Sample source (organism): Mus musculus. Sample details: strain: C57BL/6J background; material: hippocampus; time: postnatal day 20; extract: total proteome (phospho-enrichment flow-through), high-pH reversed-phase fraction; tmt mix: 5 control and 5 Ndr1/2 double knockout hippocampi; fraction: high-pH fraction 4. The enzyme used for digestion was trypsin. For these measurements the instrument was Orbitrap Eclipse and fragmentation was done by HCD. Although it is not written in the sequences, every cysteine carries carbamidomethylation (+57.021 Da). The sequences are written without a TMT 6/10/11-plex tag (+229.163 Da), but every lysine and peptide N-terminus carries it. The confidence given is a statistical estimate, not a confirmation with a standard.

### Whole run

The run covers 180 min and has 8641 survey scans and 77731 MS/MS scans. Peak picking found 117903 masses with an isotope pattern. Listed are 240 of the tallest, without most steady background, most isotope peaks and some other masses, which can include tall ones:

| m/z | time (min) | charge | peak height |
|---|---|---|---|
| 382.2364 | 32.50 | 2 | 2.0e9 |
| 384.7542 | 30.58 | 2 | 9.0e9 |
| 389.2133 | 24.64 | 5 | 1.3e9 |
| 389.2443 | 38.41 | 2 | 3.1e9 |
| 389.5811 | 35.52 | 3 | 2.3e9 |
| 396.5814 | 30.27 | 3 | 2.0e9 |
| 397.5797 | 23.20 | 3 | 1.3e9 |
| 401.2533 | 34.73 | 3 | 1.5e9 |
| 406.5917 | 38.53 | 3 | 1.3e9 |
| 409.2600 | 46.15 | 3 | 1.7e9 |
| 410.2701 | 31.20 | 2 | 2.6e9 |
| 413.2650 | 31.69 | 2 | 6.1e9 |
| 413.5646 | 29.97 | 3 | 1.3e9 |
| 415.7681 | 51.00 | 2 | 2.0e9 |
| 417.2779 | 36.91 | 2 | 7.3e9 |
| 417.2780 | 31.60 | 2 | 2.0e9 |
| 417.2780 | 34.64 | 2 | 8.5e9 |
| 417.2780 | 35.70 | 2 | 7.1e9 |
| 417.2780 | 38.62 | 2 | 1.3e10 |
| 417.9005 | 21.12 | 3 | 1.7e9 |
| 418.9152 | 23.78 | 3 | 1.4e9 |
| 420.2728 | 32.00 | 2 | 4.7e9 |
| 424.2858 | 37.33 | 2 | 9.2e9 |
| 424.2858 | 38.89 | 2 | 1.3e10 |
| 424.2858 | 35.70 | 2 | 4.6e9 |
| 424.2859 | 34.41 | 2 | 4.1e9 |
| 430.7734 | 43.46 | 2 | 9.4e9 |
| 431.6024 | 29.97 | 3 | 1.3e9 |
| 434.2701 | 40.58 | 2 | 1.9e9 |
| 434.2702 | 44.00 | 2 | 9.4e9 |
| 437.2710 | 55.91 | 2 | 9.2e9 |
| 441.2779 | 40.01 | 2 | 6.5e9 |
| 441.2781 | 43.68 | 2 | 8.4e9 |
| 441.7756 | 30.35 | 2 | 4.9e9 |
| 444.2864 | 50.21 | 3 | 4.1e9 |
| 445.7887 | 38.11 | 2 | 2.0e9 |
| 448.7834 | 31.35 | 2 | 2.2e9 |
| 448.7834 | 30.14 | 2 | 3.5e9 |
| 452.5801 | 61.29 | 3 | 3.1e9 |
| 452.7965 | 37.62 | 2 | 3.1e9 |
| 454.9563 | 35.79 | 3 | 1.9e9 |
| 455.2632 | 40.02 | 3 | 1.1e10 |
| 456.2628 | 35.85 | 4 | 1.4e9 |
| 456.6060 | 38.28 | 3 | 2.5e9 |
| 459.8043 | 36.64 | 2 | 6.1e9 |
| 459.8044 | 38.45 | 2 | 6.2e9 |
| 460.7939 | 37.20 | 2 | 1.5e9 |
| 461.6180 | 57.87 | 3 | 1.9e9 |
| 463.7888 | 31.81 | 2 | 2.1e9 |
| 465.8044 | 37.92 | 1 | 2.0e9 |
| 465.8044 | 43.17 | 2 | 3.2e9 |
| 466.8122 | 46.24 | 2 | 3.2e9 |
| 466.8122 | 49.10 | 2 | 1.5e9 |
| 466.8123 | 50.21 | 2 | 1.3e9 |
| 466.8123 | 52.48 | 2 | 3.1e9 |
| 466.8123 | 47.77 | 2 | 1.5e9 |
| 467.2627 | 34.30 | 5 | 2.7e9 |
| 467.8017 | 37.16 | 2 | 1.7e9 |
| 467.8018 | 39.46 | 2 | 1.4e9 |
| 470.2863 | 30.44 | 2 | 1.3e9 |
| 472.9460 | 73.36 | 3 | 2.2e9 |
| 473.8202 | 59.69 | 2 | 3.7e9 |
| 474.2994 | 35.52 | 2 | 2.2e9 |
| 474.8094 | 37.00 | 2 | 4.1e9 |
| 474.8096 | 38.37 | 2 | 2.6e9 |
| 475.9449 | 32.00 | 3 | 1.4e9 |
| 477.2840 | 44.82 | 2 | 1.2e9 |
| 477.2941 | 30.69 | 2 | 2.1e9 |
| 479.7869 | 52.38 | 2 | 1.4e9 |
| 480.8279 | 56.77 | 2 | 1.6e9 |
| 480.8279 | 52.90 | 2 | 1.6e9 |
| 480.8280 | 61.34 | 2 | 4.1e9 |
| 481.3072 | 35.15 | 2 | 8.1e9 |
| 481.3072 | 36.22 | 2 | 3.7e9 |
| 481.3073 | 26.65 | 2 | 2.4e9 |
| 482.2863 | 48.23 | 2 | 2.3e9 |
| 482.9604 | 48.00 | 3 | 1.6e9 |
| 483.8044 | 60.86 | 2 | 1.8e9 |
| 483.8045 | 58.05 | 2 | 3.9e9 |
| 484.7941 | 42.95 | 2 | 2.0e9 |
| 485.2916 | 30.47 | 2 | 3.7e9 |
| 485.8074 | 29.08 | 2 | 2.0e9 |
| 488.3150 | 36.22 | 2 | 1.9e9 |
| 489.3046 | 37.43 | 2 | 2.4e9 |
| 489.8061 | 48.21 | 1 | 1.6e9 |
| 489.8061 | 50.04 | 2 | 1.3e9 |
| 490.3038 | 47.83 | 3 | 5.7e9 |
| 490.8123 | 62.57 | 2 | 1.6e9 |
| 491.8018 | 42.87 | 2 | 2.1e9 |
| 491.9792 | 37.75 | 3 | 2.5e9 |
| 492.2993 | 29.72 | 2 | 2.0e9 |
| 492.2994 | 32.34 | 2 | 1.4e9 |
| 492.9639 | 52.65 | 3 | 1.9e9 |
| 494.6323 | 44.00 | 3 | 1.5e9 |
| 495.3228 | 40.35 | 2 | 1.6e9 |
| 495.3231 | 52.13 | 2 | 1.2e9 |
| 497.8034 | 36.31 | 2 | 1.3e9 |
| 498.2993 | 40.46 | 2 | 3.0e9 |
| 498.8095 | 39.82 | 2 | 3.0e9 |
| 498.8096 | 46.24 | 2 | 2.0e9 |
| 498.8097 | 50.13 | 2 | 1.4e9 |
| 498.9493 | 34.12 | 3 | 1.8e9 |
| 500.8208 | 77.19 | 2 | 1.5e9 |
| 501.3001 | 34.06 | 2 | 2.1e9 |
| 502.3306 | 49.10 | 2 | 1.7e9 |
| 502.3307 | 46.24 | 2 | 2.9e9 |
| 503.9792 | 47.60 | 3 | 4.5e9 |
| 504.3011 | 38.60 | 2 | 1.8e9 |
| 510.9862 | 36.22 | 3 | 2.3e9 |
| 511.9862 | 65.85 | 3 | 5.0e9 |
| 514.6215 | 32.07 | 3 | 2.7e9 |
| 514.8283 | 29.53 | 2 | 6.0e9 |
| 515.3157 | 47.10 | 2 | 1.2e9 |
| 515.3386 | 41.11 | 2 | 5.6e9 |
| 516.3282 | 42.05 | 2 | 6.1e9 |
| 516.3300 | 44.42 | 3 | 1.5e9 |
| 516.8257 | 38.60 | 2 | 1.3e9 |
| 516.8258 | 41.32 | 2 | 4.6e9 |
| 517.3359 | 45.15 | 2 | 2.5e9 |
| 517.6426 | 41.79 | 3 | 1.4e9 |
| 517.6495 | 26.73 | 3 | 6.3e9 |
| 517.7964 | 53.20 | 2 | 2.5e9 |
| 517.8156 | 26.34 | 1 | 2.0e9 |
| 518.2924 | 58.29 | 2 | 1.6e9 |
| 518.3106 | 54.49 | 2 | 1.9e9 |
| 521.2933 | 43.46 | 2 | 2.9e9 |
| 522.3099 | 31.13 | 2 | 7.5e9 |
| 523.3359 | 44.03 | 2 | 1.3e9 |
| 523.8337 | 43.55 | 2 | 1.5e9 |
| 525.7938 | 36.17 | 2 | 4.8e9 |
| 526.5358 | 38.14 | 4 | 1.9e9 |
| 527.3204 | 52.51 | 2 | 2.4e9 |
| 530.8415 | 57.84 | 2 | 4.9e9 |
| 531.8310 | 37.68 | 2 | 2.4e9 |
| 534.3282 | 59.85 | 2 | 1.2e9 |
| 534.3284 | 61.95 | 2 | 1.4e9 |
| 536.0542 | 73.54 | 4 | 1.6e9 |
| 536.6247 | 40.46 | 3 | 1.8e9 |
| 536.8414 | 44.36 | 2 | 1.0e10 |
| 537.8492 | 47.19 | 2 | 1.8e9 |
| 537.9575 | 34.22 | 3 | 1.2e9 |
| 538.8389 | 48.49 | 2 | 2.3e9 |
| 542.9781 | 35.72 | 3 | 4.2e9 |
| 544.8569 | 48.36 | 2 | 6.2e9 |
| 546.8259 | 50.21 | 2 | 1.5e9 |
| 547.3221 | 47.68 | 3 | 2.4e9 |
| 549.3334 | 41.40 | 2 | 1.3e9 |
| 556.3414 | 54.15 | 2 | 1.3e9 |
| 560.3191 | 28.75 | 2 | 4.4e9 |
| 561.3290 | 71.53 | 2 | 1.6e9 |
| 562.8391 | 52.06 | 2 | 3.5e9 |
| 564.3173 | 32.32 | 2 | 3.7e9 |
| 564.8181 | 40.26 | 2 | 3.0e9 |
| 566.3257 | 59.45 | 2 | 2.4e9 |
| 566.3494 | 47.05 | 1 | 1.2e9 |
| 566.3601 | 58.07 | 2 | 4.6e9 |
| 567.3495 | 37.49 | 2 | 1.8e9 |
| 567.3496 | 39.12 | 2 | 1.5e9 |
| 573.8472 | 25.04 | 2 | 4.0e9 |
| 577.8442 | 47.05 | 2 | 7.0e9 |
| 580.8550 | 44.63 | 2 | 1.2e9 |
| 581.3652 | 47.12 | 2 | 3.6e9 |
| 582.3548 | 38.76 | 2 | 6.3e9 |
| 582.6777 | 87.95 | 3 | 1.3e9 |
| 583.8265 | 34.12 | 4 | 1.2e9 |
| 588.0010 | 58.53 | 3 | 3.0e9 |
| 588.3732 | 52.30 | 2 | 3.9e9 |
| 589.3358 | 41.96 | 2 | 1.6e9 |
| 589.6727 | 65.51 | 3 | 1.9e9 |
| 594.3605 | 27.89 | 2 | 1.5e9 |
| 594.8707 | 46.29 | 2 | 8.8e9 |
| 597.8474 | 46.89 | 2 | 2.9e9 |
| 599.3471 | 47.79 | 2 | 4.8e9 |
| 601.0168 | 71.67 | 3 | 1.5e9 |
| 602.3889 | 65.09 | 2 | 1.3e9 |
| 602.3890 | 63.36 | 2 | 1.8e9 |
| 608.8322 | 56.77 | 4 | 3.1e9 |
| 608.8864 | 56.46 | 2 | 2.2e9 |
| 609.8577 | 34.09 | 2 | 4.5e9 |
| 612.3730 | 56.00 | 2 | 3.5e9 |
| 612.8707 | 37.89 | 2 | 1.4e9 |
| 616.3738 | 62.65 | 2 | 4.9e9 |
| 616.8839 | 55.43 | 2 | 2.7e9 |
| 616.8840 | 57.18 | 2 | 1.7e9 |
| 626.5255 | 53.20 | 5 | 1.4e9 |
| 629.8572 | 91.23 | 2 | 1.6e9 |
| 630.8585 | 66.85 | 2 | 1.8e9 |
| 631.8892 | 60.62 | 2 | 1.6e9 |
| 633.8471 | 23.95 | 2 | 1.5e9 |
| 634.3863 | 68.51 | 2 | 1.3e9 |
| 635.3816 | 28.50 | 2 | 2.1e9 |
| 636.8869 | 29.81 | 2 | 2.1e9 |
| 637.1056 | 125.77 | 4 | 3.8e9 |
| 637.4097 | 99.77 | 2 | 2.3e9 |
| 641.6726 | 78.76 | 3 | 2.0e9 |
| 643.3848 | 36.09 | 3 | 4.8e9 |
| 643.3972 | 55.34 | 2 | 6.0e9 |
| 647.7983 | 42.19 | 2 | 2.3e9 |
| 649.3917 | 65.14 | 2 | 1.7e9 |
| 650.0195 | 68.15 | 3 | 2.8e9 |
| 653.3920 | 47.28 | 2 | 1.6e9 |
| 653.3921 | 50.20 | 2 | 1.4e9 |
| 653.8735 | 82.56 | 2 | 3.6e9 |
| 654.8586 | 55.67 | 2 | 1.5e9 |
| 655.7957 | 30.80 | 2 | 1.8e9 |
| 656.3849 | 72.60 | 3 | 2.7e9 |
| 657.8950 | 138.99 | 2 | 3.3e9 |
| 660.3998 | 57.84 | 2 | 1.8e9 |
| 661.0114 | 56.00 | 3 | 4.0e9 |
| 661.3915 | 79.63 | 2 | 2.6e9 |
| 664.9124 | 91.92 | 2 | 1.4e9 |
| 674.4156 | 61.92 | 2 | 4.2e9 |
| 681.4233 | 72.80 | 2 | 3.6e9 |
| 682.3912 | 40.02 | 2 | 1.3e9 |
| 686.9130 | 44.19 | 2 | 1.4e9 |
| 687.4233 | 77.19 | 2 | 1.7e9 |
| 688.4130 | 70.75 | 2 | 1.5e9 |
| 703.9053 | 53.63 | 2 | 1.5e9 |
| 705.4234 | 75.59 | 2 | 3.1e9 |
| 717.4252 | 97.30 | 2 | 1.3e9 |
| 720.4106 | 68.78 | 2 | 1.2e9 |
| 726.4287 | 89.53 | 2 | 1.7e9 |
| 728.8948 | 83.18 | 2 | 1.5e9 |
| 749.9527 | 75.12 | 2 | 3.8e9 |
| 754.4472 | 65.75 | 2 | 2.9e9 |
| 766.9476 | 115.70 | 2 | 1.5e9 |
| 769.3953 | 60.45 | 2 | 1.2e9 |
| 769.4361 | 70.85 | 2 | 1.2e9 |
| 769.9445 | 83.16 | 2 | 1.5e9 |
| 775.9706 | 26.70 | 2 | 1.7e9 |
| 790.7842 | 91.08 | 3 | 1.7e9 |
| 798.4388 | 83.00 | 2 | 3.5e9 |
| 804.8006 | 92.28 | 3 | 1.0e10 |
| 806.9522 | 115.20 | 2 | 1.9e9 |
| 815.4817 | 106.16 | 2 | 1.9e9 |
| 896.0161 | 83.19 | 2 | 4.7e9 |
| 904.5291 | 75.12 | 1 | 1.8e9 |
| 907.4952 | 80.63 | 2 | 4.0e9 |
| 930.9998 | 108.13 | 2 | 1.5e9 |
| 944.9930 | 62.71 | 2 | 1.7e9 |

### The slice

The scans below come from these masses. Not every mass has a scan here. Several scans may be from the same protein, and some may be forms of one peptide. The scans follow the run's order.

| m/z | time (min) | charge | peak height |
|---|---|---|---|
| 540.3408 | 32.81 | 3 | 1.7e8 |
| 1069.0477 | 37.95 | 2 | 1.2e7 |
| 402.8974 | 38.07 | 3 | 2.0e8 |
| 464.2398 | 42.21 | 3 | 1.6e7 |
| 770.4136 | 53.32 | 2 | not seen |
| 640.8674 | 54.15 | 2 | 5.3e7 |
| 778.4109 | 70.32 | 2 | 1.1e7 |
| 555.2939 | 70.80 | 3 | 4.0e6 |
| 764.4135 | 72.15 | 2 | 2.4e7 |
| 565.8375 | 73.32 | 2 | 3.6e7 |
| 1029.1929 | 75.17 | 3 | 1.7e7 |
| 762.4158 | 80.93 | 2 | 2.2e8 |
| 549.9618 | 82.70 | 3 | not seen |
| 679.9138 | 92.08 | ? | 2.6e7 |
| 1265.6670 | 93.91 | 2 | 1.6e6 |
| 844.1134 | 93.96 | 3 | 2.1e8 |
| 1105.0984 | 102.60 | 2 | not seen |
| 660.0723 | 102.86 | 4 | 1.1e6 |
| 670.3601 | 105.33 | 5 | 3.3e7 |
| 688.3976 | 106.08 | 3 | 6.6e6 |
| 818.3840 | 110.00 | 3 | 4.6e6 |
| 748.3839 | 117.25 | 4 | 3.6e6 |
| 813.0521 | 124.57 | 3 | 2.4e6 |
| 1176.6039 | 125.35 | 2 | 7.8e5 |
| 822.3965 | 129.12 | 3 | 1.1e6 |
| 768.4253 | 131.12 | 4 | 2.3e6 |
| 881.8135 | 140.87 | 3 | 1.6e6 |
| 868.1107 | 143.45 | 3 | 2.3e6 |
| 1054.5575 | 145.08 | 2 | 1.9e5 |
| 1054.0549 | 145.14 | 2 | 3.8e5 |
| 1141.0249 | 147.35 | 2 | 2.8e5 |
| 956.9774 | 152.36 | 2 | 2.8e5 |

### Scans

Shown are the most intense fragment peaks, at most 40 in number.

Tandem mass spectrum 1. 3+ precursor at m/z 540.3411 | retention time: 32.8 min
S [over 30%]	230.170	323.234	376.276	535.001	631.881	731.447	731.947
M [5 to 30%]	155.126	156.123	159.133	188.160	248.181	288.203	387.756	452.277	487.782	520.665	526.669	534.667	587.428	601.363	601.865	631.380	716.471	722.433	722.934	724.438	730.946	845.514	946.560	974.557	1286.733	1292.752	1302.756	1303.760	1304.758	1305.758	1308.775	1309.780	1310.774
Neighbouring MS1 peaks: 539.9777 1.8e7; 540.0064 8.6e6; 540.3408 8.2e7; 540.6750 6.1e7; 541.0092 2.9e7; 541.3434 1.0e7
Fragment assignments:
230.17,cleaved tag
323.23,y3(2+)
376.28,y1
387.76,y4(2+)
452.28,y5(2+)
487.78,b4(2+)
534.67,p-NH3(3+)
587.43,b1
716.47,b2
845.51,b3
946.56,a4
974.56,b4
Best match: KEEELRK 0.60; or KEEEIRK 0.35
Leucine and isoleucine cannot be told apart here.
From: Drebrin (Dbn1, Q9QXS6) (or a close relative)

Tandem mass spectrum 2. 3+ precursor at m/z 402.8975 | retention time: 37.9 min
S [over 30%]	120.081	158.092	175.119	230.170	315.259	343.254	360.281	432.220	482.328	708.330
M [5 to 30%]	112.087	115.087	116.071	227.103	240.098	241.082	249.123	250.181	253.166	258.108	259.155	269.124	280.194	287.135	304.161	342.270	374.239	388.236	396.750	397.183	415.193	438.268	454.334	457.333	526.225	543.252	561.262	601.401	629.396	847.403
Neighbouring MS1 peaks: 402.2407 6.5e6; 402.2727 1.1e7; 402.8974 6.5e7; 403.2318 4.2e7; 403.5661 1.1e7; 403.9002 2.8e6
Fragment assignments:
112.09,imm. R-NH3
120.08,imm. F
158.09,y1-NH3
175.12,y1
230.17,cleaved tag
240.10,int(EQ-H2O)
250.18,b2(2+)
258.11,int(EQ)
287.14,y2-NH3
304.16,y2
315.26,a1
343.25,b1
388.24,b4(2+)
415.19,y3-NH3
432.22,y3
482.33,b2-NH3
543.25,y4-H2O
561.26,y4
629.40,b3-NH3
708.33,y5
847.40,y6-NH3
Best match: LRFEQER 0.99
From: Drebrin (Dbn1, Q9QXS6) (or a close relative)

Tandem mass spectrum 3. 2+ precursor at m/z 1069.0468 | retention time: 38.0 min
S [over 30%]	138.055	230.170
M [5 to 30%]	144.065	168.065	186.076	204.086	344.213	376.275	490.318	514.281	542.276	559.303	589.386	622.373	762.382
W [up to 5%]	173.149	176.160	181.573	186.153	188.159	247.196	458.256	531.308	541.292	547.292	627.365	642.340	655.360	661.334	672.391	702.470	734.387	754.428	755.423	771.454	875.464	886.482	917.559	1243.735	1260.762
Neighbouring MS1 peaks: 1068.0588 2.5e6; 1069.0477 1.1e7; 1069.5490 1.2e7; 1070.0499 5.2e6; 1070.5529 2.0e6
Fragment assignments: no ion series assigned
Best match: no reliable match

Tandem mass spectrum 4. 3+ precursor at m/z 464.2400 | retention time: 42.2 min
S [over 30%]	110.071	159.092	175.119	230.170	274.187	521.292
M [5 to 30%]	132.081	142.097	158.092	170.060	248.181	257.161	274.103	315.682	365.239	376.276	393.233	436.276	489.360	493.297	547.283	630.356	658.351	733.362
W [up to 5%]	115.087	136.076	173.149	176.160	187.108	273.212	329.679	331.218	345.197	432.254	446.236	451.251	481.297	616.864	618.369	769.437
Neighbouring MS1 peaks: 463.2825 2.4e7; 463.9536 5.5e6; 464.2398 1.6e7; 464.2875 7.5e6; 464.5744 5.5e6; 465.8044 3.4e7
Fragment assignments:
110.07,imm. H
136.08,imm. Y
158.09,y1-NH3
159.09,imm. W
175.12,y1
230.17,cleaved tag
257.16,y2-NH3
274.10,int(TGD)
274.19,y2
329.68,b4(2+)
365.24,a1
393.23,b1
436.28,a2
446.24,y4
493.30,a3
521.29,b3
547.28,y5
630.36,a4
658.35,b4
733.36,y6
Best match: YAGHWTGDVR 0.99
From: Lysosomal alpha-glucosidase (Gaa, P70699)

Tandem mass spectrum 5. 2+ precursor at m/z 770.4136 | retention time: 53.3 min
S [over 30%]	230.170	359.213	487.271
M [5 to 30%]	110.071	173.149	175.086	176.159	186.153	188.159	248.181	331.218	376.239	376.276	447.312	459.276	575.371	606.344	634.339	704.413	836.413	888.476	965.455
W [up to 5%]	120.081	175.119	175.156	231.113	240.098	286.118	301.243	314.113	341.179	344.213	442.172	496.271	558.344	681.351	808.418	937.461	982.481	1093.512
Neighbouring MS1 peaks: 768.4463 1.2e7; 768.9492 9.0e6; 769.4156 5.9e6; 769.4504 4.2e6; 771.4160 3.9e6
Fragment assignments:
120.08,imm. F
230.17,cleaved tag
331.22,a1
359.21,b1
376.28,y1
447.31,y2
459.28,a2
487.27,b2
558.34,y3-NH3
575.37,y3
606.34,a3
634.34,b3
704.41,y4
808.42,a4
836.41,b4
888.48,y5-H2O
937.46,a5
965.46,b5
1093.51,b6
Best match: EQFW(ox)EQAK 0.90
From: Drebrin (Dbn1, Q9QXS6)

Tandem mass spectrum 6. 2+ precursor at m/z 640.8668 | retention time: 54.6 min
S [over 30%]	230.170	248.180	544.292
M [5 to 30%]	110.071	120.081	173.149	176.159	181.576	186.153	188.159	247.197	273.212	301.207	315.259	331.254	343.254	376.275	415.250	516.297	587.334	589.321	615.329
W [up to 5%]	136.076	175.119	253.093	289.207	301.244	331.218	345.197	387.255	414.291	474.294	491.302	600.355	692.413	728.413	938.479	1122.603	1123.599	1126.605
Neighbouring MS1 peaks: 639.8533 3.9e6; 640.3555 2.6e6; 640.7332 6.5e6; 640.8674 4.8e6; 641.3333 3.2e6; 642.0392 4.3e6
Fragment assignments:
230.17,cleaved tag
315.26,a1
343.25,b1
376.28,y1
474.29,b2
589.32,b3
692.41,y4
938.48,y6
Best match: LMDTNTK 0.90
From: Serine/threonine-protein kinase mTOR (Mtor, Q9JLN9)

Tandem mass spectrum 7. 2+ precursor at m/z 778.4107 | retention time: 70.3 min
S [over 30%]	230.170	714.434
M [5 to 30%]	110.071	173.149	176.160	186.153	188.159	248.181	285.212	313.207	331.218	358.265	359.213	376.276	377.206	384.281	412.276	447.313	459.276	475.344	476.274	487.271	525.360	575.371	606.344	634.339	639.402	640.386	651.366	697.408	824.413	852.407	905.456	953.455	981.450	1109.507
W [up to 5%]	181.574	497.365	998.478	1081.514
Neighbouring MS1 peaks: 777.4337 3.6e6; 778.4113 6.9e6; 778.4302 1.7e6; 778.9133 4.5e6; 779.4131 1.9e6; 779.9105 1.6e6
Relative to scan 5, this peptide measures about 15.99 Da heavier. Recurring here: scan 5's b1, b2, b3, y1, y2 and y3. Shifted by that mass: scan 5's b4 to 852.41, b5 to 981.45, b6 to 1109.51.
Fragment assignments:
230.17,cleaved tag
331.22,a1
358.27,y1-H2O
359.21,b1
376.28,y1
447.31,y2
459.28,a2
487.27,b2
575.37,y3
606.34,a3
634.34,b3
824.41,a4
852.41,b4
905.46,y5-NH3
953.46,a5
981.45,b5
1081.51,a6
1109.51,b6
Best match: EQFW(diox)EQAK 0.90
From: Drebrin (Dbn1, Q9QXS6)

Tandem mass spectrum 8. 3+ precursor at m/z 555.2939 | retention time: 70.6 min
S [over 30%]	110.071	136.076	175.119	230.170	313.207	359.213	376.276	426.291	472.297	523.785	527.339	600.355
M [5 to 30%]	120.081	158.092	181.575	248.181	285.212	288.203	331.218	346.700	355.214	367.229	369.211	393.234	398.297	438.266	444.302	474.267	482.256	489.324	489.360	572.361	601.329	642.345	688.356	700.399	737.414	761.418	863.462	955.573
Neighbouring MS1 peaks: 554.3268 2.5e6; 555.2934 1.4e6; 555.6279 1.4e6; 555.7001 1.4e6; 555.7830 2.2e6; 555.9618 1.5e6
Fragment assignments:
110.07,imm. H
136.08,imm. Y
158.09,y1-NH3
175.12,y1
230.17,cleaved tag
288.20,y2
331.22,a1
359.21,b1
369.21,b4(2+)
444.30,a2
472.30,b2
572.36,a3
600.36,b3
601.33,y5-CH4SO
700.40,y6-CH4SO
737.41,b4
863.46,y7-CH4SO
Best match: ELQHYVTM(ox)ELR 0.99
From: Serine/threonine-protein kinase mTOR (Mtor, Q9JLN9)

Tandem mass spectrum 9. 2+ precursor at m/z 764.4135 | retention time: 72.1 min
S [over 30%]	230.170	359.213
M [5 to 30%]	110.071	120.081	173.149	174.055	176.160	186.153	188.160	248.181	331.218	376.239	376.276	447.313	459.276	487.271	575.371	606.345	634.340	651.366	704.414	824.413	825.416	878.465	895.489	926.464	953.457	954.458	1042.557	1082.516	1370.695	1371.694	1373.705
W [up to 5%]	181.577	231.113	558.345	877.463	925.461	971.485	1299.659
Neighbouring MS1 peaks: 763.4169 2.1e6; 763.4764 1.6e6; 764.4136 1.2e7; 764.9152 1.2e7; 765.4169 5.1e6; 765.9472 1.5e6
Compared with scan 5, this peptide measures about 12.00 Da lighter. Shared peaks include that scan's b1, b2, b3, y1, y2, y3 and y4. Moved by the same mass: that scan's b4 to 824.41, b5 to 953.46.
Fragment assignments:
120.08,imm. F
230.17,cleaved tag
331.22,a1
359.21,b1
376.28,y1
447.31,y2
459.28,a2
487.27,b2
558.35,y3-NH3
575.37,y3
606.35,a3
634.34,b3
704.41,y4
824.41,b4
877.46,y5-NH3
925.46,a5
953.46,b5
Best match: EQFW(kyn)EQAK 0.90
From: Drebrin (Dbn1, Q9QXS6)

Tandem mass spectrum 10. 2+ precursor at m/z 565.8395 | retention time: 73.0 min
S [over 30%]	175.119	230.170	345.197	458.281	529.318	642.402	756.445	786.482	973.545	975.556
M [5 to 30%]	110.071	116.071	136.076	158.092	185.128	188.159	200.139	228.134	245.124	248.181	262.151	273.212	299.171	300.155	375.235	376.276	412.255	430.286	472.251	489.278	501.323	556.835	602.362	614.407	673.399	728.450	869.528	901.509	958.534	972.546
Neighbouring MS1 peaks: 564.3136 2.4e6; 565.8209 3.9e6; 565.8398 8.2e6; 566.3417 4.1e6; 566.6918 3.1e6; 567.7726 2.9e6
Fragment assignments:
158.09,y1-NH3
175.12,y1
185.13,int(IA)
200.14,int(IN-CO)
228.13,int(IN)
230.17,cleaved tag
245.12,y2-NH3
262.15,y2
299.17,int(AIN)
345.20,b1
375.24,y3
412.26,int(IAIN)
430.29,a2
458.28,b2
472.25,y4-NH3
489.28,y4
501.32,a3
529.32,b3
556.84,p-H2O(2+)
602.36,y5
614.41,a4
642.40,b4
673.40,y6
728.45,a5
756.45,b5
786.48,y7
869.53,b6
Best match: DIAINISR 0.99
From: Biogenesis of lysosome-related organelles complex 1 subunit 2 (Bloc1s2, Q9CWG9)

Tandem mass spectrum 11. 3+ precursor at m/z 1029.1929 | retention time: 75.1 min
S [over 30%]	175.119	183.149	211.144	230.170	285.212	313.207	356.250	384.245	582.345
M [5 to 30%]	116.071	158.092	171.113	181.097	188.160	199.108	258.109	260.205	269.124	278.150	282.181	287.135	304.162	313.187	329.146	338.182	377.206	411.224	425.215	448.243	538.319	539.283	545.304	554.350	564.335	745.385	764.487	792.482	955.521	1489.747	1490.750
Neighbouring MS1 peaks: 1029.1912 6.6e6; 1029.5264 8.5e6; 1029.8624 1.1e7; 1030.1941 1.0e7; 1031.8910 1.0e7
Fragment assignments:
158.09,y1-NH3
175.12,y1
230.17,cleaved tag
282.18,int(PIA)
287.14,y2-NH3
304.16,y2
329.15,int(AEQ)
377.21,b1
384.25,b2-CH4SO
411.22,int(PIAE)
448.24,b2
539.28,int(PIAEQ)
582.35,b4-CH4SO
745.39,y6
792.48,b6-CH4SO
955.52,y8
1489.75,y14
1490.75,y14 isotope
Best match: M(ox)APTPIPTRSPSDSSTASTPIAEQIER 0.90
From: Drebrin (Dbn1, Q9QXS6)

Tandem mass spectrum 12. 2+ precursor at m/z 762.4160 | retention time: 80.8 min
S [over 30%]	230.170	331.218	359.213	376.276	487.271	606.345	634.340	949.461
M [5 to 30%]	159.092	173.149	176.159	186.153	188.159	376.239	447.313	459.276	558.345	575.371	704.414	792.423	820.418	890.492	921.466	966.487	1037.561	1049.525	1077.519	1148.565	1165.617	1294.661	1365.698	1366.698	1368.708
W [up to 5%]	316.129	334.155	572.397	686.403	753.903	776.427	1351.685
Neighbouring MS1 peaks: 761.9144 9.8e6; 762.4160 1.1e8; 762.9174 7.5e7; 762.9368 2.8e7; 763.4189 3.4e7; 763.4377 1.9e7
Relative to scan 9, the neutral mass is about 3.99 Da lighter. Recurring here: that scan's b1, b2, b3, y1, y2, y3 and y4. Shifted by that mass: scan 9's b4 to 820.42, b5 to 949.46.
Fragment assignments:
159.09,imm. W
230.17,cleaved tag
316.13,int(WE)
331.22,a1
334.16,int(FW)
359.21,b1
376.28,y1
447.31,y2
459.28,a2
487.27,b2
558.35,y3-NH3
575.37,y3
606.35,a3
634.34,b3
686.40,y4-H2O
704.41,y4
753.90,p-NH3(2+)
792.42,a4
820.42,b4
890.49,y5
921.47,a5
949.46,b5
1037.56,y6
1049.53,a6
1077.52,b6
1148.57,b7
1165.62,y7
Best match: EQFWEQAK 0.99
From: Drebrin (Dbn1, Q9QXS6)

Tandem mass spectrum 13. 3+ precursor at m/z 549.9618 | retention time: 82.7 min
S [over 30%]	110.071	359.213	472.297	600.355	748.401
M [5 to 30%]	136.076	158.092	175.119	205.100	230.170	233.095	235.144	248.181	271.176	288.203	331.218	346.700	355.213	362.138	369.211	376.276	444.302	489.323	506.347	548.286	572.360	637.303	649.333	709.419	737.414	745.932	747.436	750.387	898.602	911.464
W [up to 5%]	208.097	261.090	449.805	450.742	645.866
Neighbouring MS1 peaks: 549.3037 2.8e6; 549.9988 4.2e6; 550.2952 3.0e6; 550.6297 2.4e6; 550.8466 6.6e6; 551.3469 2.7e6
Against scan 8, this peptide measures about 16.00 Da lighter. Recurring here: scan 8's b1, b2, b3, b4, b4(2+), y1 and y2.
Fragment assignments:
110.07,imm. H
136.08,imm. Y
158.09,y1-NH3
175.12,y1
205.10,int(TM-CO)
230.17,cleaved tag
233.10,int(TM)
261.09,int(ME)
271.18,y2-NH3
288.20,y2
331.22,a1
359.21,b1
362.14,int(TME)
369.21,b4(2+)
444.30,a2
450.74,b5(2+)
472.30,b2
548.29,y4
572.36,a3
600.36,b3
649.33,y5
709.42,a4
737.41,b4
748.40,y6
911.46,y7
Best match: ELQHYVTMELR 0.99
From: Serine/threonine-protein kinase mTOR (Mtor, Q9JLN9)

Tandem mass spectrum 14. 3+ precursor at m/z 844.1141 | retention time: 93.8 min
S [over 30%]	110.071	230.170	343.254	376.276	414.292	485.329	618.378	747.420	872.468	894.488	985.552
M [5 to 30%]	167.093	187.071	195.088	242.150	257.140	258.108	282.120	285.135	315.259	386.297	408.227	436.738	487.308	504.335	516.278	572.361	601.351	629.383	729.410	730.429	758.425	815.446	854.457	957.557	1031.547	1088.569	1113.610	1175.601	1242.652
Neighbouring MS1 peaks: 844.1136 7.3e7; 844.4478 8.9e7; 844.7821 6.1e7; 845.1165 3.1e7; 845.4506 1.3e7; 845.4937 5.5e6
Fragment assignments:
110.07,imm. H
167.09,int(GH-CO)
187.07,int(GE)
195.09,int(GH)
230.17,cleaved tag
242.15,int(LQ)
257.14,int(HF-CO)
258.11,int(QE)
282.12,int(SGH)
285.14,int(HF)
315.26,a1
343.25,b1
376.28,y1
386.30,a2
414.29,b2
485.33,b3
487.31,y2-NH3
504.34,y2
516.28,y6(2+)
572.36,b4
601.35,y3-NH3
618.38,y3
629.38,b5
729.41,y4-H2O
730.43,a6
747.42,y4
758.43,b6
815.45,b7
854.46,b8-H2O
872.47,b8
894.49,y5
957.56,a9
985.55,b9
1031.55,y6
1088.57,y7
1113.61,b10
1175.60,y8
1242.65,b11
Best match: LAASGEGGLQELSGHFENQK 0.99
From: Drebrin (Dbn1, Q9QXS6)

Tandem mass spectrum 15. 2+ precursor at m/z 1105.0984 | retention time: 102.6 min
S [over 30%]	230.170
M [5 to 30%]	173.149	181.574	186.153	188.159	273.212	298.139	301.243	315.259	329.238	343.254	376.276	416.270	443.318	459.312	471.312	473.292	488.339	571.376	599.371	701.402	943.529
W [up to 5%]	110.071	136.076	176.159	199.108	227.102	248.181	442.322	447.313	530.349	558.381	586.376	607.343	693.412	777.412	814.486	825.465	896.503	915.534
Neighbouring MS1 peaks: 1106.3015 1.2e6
Fragment assignments:
136.08,imm. Y
230.17,cleaved tag
298.14,int(PEA)
315.26,a1
343.25,b1
376.28,y1
443.32,a2
459.31,y2-CH4SO
471.31,b2
530.35,y3-CH4SO
571.38,a3
599.37,b3
693.41,y4-CH4SO
825.47,b5
896.50,b6
Best match: LQQPEAASGVLEYAM(ox)K 0.90
From: Serine/threonine-protein kinase mTOR (Mtor, Q9JLN9)

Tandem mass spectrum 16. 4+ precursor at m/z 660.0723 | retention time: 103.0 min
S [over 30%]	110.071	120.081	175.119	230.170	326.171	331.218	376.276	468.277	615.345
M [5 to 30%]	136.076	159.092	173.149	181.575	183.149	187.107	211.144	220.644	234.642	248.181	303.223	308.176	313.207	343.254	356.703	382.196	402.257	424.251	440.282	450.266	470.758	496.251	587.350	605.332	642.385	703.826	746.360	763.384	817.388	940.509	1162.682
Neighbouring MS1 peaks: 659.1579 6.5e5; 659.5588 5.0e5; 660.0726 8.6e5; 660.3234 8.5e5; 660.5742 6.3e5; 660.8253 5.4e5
Fragment assignments:
110.07,imm. H
120.08,imm. F
136.08,imm. Y
159.09,imm. W
175.12,y1
183.15,int(PL-CO)
211.14,int(PL)
230.17,cleaved tag
234.64,b2(2+)
303.22,a1
308.18,b3(2+)
313.21,y2-H2O
326.17,int(PLD)
331.22,b1
356.70,b4(2+)
402.26,y3
440.28,a2
450.27,b2-H2O
468.28,b2
470.76,b6(2+)
587.35,a3
615.35,b3
763.38,y6-CH4SO
940.51,b6
Best match: THFPLDVQWNDLDYM(ox)DARR 0.85; or THFPLDVQWNDLDYM(ox)DRAR 0.05
The peaks leave doubt about the order of one residue pair.
From: Lysosomal alpha-glucosidase (Gaa, P70699)

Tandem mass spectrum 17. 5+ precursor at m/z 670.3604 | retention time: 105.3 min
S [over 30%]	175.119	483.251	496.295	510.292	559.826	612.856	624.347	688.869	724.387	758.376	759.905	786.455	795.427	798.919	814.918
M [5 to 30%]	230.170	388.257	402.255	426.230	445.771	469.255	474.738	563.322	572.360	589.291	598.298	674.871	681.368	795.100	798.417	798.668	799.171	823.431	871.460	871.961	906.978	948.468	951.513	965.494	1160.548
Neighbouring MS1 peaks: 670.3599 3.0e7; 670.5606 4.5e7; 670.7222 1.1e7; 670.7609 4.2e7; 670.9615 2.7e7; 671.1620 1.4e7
Fragment assignments:
175.12,y1
230.17,cleaved tag
402.26,b3(2+)
426.23,y6(2+)
445.77,b4(2+)
469.26,y3
474.74,y7-NH3(2+)
483.25,y7(2+)
510.29,b5(2+)
559.83,b6(2+)
589.29,y9(2+)
598.30,y4
624.35,b7(2+)
688.87,b8(2+)
724.39,b9(2+)
758.38,y12-NH3(2+)
759.91,b10(2+)
795.10,b18(3+)
795.43,b11(2+)
814.92,y13-NH3(2+)
823.43,y13(2+)
871.46,y14-NH3(2+)
871.96,y14-NH3(2+) isotope
906.98,y15-NH3(2+)
948.47,y7-NH3
965.49,y7
1160.55,y9-NH3
Best match: KSESEVEEAAAIIAQRPDNPREFFR 0.99
From: Drebrin (Dbn1, Q9QXS6)

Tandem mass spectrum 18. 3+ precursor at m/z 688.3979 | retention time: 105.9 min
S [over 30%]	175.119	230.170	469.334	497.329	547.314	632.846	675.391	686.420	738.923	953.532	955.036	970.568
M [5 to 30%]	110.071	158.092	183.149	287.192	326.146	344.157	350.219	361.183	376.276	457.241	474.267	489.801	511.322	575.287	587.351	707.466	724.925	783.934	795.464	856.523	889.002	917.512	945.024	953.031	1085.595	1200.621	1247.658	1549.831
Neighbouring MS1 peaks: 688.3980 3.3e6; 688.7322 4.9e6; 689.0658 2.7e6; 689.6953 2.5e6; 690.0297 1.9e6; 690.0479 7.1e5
Fragment assignments:
158.09,y1-NH3
175.12,y1
230.17,cleaved tag
287.19,b1
344.16,y3-NH3
361.18,y3
457.24,y4-NH3
469.33,a3
474.27,y4
489.80,b7(2+)
497.33,b3
547.31,b8(2+)
587.35,y5
632.85,b10(2+)
686.42,y6
707.47,b5
738.92,b12(2+)
783.93,y14(2+)
795.46,b13(2+)
856.52,y8
889.00,y16(2+)
970.57,y9
1085.60,y10
1200.62,y11
1247.66,b10-NH3
1549.83,y14-NH3
Best match: GPLPLRDDNGIVLLGER 0.99
From: Serine/threonine-protein kinase mTOR (Mtor, Q9JLN9)

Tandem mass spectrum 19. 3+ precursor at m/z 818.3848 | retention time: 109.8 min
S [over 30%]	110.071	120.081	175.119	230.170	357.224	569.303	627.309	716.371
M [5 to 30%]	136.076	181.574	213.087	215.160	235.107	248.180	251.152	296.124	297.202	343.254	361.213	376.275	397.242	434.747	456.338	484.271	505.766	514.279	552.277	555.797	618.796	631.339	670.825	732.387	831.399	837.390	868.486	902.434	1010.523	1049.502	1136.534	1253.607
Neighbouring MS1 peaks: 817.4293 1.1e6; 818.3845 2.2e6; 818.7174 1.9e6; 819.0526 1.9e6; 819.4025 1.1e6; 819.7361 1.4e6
Fragment assignments:
120.08,imm. F
175.12,y1
230.17,cleaved tag
251.15,b2(2+)
357.22,y3-CH4SO
484.27,b2-NH3
505.77,b6(2+)
569.30,y5-CH4SO
618.80,b8-NH3(2+)
627.31,b8(2+)
631.34,b3-NH3
670.83,b9(2+)
716.37,y6-CH4SO
732.39,b4-NH3
831.40,y7-CH4SO
837.39,b12(2+)
902.43,y8-CH4SO
1010.52,b6
1049.50,y9-CH4SO
1136.53,y10-CH4SO
1253.61,b8
Best match: RDFTFNQDSFADFPDM(ox)VR 0.90
From: Lysosomal alpha-glucosidase (Gaa, P70699)

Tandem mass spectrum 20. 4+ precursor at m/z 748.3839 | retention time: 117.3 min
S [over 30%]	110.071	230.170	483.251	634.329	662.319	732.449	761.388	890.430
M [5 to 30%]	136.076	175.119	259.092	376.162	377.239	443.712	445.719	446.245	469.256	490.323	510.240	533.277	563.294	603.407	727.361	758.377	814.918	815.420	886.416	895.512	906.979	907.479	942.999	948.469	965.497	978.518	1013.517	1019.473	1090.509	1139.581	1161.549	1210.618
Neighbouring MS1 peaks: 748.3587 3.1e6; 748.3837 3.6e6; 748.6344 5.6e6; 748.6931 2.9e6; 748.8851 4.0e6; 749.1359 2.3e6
Relative to scan 17, this peptide measures about 357.26 Da lighter. Recurring here: that scan's y1, y3, y7 and y7(2+).
Fragment assignments:
175.12,y1
230.17,cleaved tag
259.09,int(EE)
446.25,b2
469.26,y3
483.25,y7(2+)
533.28,b3
662.32,b4
758.38,y12-NH3(2+)
761.39,b5
814.92,y13-NH3(2+)
815.42,y13-NH3(2+) isotope
890.43,b6
906.98,y15-NH3(2+)
907.48,b15(2+)
948.47,y7-NH3
965.50,y7
1013.52,b17(2+)
1019.47,b7
1090.51,b8
1161.55,b9
Best match: SESEVEEAAAIIAQRPDNPREFFR 0.99
From: Drebrin (Dbn1, Q9QXS6)

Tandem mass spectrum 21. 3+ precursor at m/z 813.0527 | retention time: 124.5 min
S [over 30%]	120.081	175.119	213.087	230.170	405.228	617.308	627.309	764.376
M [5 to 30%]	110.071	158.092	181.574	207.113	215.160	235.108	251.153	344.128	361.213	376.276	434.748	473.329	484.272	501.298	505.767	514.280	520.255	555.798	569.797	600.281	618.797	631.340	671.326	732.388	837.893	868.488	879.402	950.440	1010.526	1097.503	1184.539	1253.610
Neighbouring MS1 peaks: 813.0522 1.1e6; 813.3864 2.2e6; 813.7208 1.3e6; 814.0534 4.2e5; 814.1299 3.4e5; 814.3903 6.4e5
Relative to scan 19, this peptide measures about 16.00 Da lighter. Shared peaks include that scan's b2(2+), b6, b6(2+), b8, b8(2+) and y1.
Fragment assignments:
120.08,imm. F
158.09,y1-NH3
175.12,y1
207.11,int(SF-CO)
213.09,int(PD)
230.17,cleaved tag
235.11,int(SF)
251.15,b2(2+)
344.13,int(PDM)
405.23,y3
484.27,b2-NH3
501.30,b2
505.77,b6(2+)
520.26,y4
569.80,b7(2+)
600.28,y5-NH3
617.31,y5
618.80,b8-NH3(2+)
627.31,b8(2+)
631.34,b3-NH3
732.39,b4-NH3
764.38,y6
879.40,y7
950.44,y8
1010.53,b6
1097.50,y9
1184.54,y10
1253.61,b8
Best match: RDFTFNQDSFADFPDMVR 0.99
From: Lysosomal alpha-glucosidase (Gaa, P70699)

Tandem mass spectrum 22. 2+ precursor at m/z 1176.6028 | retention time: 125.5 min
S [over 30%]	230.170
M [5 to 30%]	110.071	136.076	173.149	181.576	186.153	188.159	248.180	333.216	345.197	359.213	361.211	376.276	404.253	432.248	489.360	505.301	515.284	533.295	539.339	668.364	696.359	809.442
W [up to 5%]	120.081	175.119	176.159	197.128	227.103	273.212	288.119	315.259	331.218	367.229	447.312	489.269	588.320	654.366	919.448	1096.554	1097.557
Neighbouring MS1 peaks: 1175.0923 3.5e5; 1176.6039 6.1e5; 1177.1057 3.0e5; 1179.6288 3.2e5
Fragment assignments:
136.08,imm. Y
230.17,cleaved tag
288.12,int(TGE)
333.22,a1
361.21,b1
376.28,y1
404.25,a2
432.25,b2
505.30,a3
515.28,b3-H2O
533.30,b3
539.34,y2
654.37,y3
668.36,a4
696.36,b4
809.44,b5
1096.55,b8
1097.56,b8 isotope
Best match: MATYLTGELTATSEDYK 0.99
From: Biogenesis of lysosome-related organelles complex 1 subunit 2 (Bloc1s2, Q9CWG9)

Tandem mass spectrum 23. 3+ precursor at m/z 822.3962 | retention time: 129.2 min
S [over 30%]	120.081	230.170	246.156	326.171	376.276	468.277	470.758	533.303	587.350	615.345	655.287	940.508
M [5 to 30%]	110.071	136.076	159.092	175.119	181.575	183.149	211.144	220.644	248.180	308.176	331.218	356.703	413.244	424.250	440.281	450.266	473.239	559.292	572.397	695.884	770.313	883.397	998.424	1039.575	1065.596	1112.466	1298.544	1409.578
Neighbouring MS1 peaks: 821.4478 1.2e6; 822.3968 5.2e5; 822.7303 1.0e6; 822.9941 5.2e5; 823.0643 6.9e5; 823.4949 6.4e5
Compared with scan 16, the neutral mass is about 172.09 Da lighter. Recurring here: that scan's b1, b2, b3, b3(2+), b4(2+), b6, b6(2+) and y1.
Fragment assignments:
110.07,imm. H
120.08,imm. F
136.08,imm. Y
159.09,imm. W
175.12,y1
183.15,int(PL-CO)
211.14,int(PL)
230.17,cleaved tag
246.16,y2
308.18,b3(2+)
326.17,int(PLD)
331.22,b1
356.70,b4(2+)
413.24,b5(2+)
440.28,a2
450.27,b2-H2O
468.28,b2
470.76,b6(2+)
473.24,int(FPLD)
587.35,a3
615.35,b3
655.29,y5
770.31,y6
883.40,y7
940.51,b6
998.42,y8
1039.58,b7
1112.47,y9
1298.54,y10
1409.58,y11-NH3
Best match: THFPLDVQWNDLDYMDAR 0.99
From: Lysosomal alpha-glucosidase (Gaa, P70699)

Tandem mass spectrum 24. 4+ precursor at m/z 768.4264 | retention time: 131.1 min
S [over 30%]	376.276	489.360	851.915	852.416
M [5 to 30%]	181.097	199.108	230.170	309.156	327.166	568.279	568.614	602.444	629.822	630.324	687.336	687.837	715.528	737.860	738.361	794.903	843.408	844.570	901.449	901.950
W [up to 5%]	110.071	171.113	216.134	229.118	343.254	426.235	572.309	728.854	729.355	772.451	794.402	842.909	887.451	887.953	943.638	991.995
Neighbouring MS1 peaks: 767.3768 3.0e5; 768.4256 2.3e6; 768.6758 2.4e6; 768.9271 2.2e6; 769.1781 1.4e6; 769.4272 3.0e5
Fragment assignments:
110.07,imm. H
171.11,int(PT-CO)
181.10,int(PT-H2O)
199.11,int(PT)
229.12,int(LD)
230.17,cleaved tag
309.16,int(PTQ-H2O)
327.17,int(PTQ)
343.25,b1
376.28,y1
426.24,int(VPTQ)
489.36,y2
568.28,b13(3+)
568.61,b13(3+) isotope
572.31,b8(2+)
602.44,y3
629.82,b9(2+)
630.32,b9(2+) isotope
687.34,b10(2+)
687.84,b10(2+) isotope
715.53,y4
728.85,b11-H2O(2+)
729.36,b11-H2O(2+) isotope
737.86,b11(2+)
738.36,b11(2+) isotope
772.45,b5
794.40,b12(2+)
842.91,b13-H2O(2+)
843.41,b13-NH3(2+)
844.57,y5
851.92,b13(2+)
852.42,b13(2+) isotope
901.45,b14(2+)
901.95,b14(2+) isotope
943.64,y6
992.00,b16-NH3(2+)
Best match: LTGRDFSHDDTLDVPTQVELLIK 0.99
From: Serine/threonine-protein kinase mTOR (Mtor, Q9JLN9)

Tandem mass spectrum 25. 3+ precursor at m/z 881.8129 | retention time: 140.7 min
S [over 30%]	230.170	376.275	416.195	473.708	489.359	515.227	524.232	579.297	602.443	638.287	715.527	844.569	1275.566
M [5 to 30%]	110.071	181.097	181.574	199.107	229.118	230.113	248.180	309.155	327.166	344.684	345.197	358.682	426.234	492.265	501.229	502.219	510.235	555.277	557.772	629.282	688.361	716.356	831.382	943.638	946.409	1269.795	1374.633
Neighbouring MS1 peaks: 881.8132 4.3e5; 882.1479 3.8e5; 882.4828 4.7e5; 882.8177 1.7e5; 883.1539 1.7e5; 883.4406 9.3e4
Against scan 24, this peptide measures about 427.26 Da lighter. The peaks in common include that scan's y1, y2, y3, y4, y5 and y6. Moved by the same mass, divided by the ion's charge: scan 24's b5 to 345.20 (b1 here), b8(2+) to 358.68 (b4(2+) here), b9(2+) to 416.20 (b5(2+) here), b10(2+) to 473.71 (b6(2+) here), b11(2+) to 524.23 (b7(2+) here).
Fragment assignments:
110.07,imm. H
181.10,int(PT-H2O)
199.11,int(PT)
229.12,int(LD)
230.11,int(TQ)
230.17,cleaved tag
309.16,int(PTQ-H2O)
327.17,int(PTQ)
345.20,b1
358.68,b4(2+)
376.28,y1
416.20,b5(2+)
426.23,int(VPTQ)
473.71,b6(2+)
489.36,y2
492.27,b2
515.23,b7-H2O(2+)
524.23,b7(2+)
555.28,int(PTQVE)
579.30,b3
602.44,y3
629.28,b9-H2O(2+)
638.29,b9(2+)
688.36,a4
715.53,y4
716.36,b4
831.38,b5
844.57,y5
943.64,y6
946.41,b6
1269.80,y9
1275.57,b9
1374.63,b10
Best match: DFSHDDTLDVPTQVELLIK 0.99
From: Serine/threonine-protein kinase mTOR (Mtor, Q9JLN9)

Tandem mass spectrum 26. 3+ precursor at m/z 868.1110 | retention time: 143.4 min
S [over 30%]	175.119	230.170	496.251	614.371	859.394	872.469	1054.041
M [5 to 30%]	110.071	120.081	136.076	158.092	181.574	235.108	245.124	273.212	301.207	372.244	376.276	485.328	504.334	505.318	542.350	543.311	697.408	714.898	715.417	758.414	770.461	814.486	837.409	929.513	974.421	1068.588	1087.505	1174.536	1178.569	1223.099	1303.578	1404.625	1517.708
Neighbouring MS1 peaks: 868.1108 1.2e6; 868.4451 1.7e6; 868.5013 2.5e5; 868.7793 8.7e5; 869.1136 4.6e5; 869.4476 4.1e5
Fragment assignments:
120.08,imm. F
136.08,imm. Y
158.09,y1-NH3
175.12,y1
230.17,cleaved tag
235.11,int(YA)
245.12,y2-NH3
273.21,a1
301.21,b1
372.24,b2
485.33,b3
496.25,y4
543.31,b8(2+)
614.37,b4
697.41,b5-H2O
714.90,b11(2+)
715.42,b5
758.41,b12(2+)
814.49,b6
837.41,y14(2+)
859.39,y7
872.47,b14(2+)
929.51,b7
974.42,y8
1054.04,b17(2+)
1068.59,b8-NH3
1087.51,y9
1174.54,y10
1303.58,y11
1404.63,y12
1517.71,y13
Best match: AALETVDRLTESLDFTDYASR 0.99
From: Serine/threonine-protein kinase mTOR (Mtor, Q9JLN9)

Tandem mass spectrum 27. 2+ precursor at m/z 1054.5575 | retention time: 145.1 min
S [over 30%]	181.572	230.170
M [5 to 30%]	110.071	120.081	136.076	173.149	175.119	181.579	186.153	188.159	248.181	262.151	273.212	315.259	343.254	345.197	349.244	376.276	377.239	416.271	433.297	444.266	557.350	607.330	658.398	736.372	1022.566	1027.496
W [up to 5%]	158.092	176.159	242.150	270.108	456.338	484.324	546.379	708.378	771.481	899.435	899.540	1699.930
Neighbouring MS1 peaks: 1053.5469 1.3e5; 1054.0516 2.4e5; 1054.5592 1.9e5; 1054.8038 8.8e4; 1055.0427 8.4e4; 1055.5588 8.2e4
Fragment assignments:
158.09,y1-NH3
175.12,y1
230.17,cleaved tag
262.15,y2
345.20,b1
416.27,a2
444.27,b2
557.35,b3
658.40,b4
771.48,b5
899.54,b6
Best match: DVLTLQLEVLM(ox)ETDSR selected as M+1 0.99
From: Lysosomal alpha-glucosidase (Gaa, P70699)

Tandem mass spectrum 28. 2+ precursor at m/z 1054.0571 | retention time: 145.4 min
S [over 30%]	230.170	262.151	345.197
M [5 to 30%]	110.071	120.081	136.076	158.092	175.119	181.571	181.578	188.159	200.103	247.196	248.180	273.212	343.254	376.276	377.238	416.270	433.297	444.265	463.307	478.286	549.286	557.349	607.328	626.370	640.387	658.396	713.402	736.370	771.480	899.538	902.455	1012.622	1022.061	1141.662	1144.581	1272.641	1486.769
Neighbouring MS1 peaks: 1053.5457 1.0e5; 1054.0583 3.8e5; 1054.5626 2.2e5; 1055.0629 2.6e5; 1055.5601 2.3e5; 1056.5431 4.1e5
Fragment assignments:
158.09,y1-NH3
175.12,y1
230.17,cleaved tag
262.15,y2
345.20,b1
416.27,a2
444.27,b2
557.35,b3
640.39,b4-H2O
658.40,b4
771.48,b5
899.54,b6
902.46,y8-CH4SO
1012.62,b7
1022.06,p-CH4SO(2+)
1141.66,b8
1144.58,y10-CH4SO
1272.64,y11-CH4SO
1486.77,y13-CH4SO
Best match: DVLTLQLEVLM(ox)ETDSR 0.99
From: Lysosomal alpha-glucosidase (Gaa, P70699)

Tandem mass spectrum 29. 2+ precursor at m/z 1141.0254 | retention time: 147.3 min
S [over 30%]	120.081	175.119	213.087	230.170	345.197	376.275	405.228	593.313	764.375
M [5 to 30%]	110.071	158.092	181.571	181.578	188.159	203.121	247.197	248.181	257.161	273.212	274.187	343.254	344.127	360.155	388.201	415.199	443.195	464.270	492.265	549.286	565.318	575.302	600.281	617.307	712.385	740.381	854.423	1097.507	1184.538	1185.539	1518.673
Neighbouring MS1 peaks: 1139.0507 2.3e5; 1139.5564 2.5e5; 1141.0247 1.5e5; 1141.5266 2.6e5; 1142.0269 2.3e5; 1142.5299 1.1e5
Against scan 21, this peptide measures about 156.10 Da lighter. Recurring here: scan 21's y1, y3, y5 and y6. Shifted by that mass: that scan's b2 to 345.20 (b1 here), b6 to 854.42 (b5 here), b8 to 1097.51 (b7 here).
Fragment assignments:
120.08,imm. F
158.09,y1-NH3
175.12,y1
213.09,int(PD)
230.17,cleaved tag
257.16,y2-NH3
274.19,y2
344.13,int(PDM)
345.20,b1
360.16,int(DFP)
388.20,y3-NH3
405.23,y3
443.20,int(PDMV)
464.27,a2
492.27,b2
565.32,a3
575.30,b3-H2O
593.31,b3
600.28,y5-NH3
617.31,y5
712.39,a4
740.38,b4
764.38,y6
854.42,b5
1097.51,b7
1184.54,b8
1185.54,b8 isotope
Best match: DFTFNQDSFADFPDMVR 0.99
From: Lysosomal alpha-glucosidase (Gaa, P70699)

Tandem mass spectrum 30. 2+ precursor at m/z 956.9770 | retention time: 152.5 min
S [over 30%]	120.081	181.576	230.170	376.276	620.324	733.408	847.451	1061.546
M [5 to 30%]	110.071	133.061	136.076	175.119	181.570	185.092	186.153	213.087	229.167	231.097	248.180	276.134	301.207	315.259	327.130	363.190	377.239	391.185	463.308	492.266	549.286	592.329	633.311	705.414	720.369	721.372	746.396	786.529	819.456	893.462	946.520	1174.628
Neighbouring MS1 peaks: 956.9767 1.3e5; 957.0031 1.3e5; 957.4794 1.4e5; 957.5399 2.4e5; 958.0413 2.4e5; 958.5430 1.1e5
Fragment assignments: no ion series assigned
Best match: unassigned

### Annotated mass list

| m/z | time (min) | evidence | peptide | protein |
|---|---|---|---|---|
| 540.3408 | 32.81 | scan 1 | KEEELRK (I or L uncertain) | Dbn1 (or a close relative) |
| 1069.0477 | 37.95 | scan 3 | not assigned | - |
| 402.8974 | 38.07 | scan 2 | LRFEQER | Dbn1 (or a close relative) |
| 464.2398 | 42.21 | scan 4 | YAGHWTGDVR | Gaa |
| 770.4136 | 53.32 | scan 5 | EQFW(ox)EQAK | Dbn1 |
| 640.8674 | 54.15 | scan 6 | LMDTNTK | Mtor |
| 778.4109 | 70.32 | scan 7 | EQFW(diox)EQAK | Dbn1 |
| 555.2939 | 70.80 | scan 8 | ELQHYVTM(ox)ELR | Mtor |
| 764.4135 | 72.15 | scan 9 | EQFW(kyn)EQAK | Dbn1 |
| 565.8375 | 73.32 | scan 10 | DIAINISR | Bloc1s2 |
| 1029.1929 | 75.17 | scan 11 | M(ox)APTPIPTRSPSDSSTASTPIAEQIER | Dbn1 |
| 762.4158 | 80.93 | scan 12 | EQFWEQAK | Dbn1 |
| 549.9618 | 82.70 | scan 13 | ELQHYVTMELR | Mtor |
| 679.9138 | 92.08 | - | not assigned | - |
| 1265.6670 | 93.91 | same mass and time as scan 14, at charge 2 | LAASGEGGLQELSGHFENQK | Dbn1 |
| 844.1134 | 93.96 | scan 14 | LAASGEGGLQELSGHFENQK | Dbn1 |
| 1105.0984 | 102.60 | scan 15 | LQQPEAASGVLEYAM(ox)K | Mtor |
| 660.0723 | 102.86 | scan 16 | THFPLDVQWNDLDYM(ox)DARR | Gaa |
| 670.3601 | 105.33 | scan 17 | KSESEVEEAAAIIAQRPDNPREFFR | Dbn1 |
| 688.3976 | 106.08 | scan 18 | GPLPLRDDNGIVLLGER | Mtor |
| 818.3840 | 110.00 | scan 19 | RDFTFNQDSFADFPDM(ox)VR | Gaa |
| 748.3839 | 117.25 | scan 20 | SESEVEEAAAIIAQRPDNPREFFR | Dbn1 |
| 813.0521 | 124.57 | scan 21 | RDFTFNQDSFADFPDMVR | Gaa |
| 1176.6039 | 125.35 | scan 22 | MATYLTGELTATSEDYK | Bloc1s2 |
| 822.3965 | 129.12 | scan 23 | THFPLDVQWNDLDYMDAR | Gaa |
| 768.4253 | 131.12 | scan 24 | LTGRDFSHDDTLDVPTQVELLIK | Mtor |
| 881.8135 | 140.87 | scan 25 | DFSHDDTLDVPTQVELLIK | Mtor |
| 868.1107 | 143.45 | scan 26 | AALETVDRLTESLDFTDYASR | Mtor |
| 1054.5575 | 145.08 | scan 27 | DVLTLQLEVLM(ox)ETDSR selected as M+1 | Gaa |
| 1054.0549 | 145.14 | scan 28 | DVLTLQLEVLM(ox)ETDSR | Gaa |
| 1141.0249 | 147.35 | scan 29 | DFTFNQDSFADFPDMVR | Gaa |
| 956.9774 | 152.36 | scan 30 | not assigned | - |

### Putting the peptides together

- Scans 1, 2, 5, 7, 9, 11, 12, 14, 17 and 20: 7 peptides of Drebrin (Dbn1, Q9QXS6). These scans cover residues 43-62, 178-192, 204-210, 271-295 and 376-402 of its 706 residues. 2 of the peptides could also come from a close relative.
- Scans 4, 16, 19, 21, 23, 27, 28 and 29: 6 peptides of Lysosomal alpha-glucosidase (Gaa, P70699). These scans cover residues 163-178, 394-429 and 609-618 of its 953 residues.
- Scans 6, 8, 13, 15, 18, 24, 25 and 26: 7 peptides of Serine/threonine-protein kinase mTOR (Mtor, Q9JLN9). These scans cover residues 43-53, 1134-1154, 1370-1386, 1423-1438, 2431-2437 and 2508-2530 of its 2549 residues.
- Scans 10 and 22: 2 peptides of Biogenesis of lysosome-related organelles complex 1 subunit 2 (Bloc1s2, Q9CWG9). These scans cover residues 49-65 and 83-90 of its 143 residues.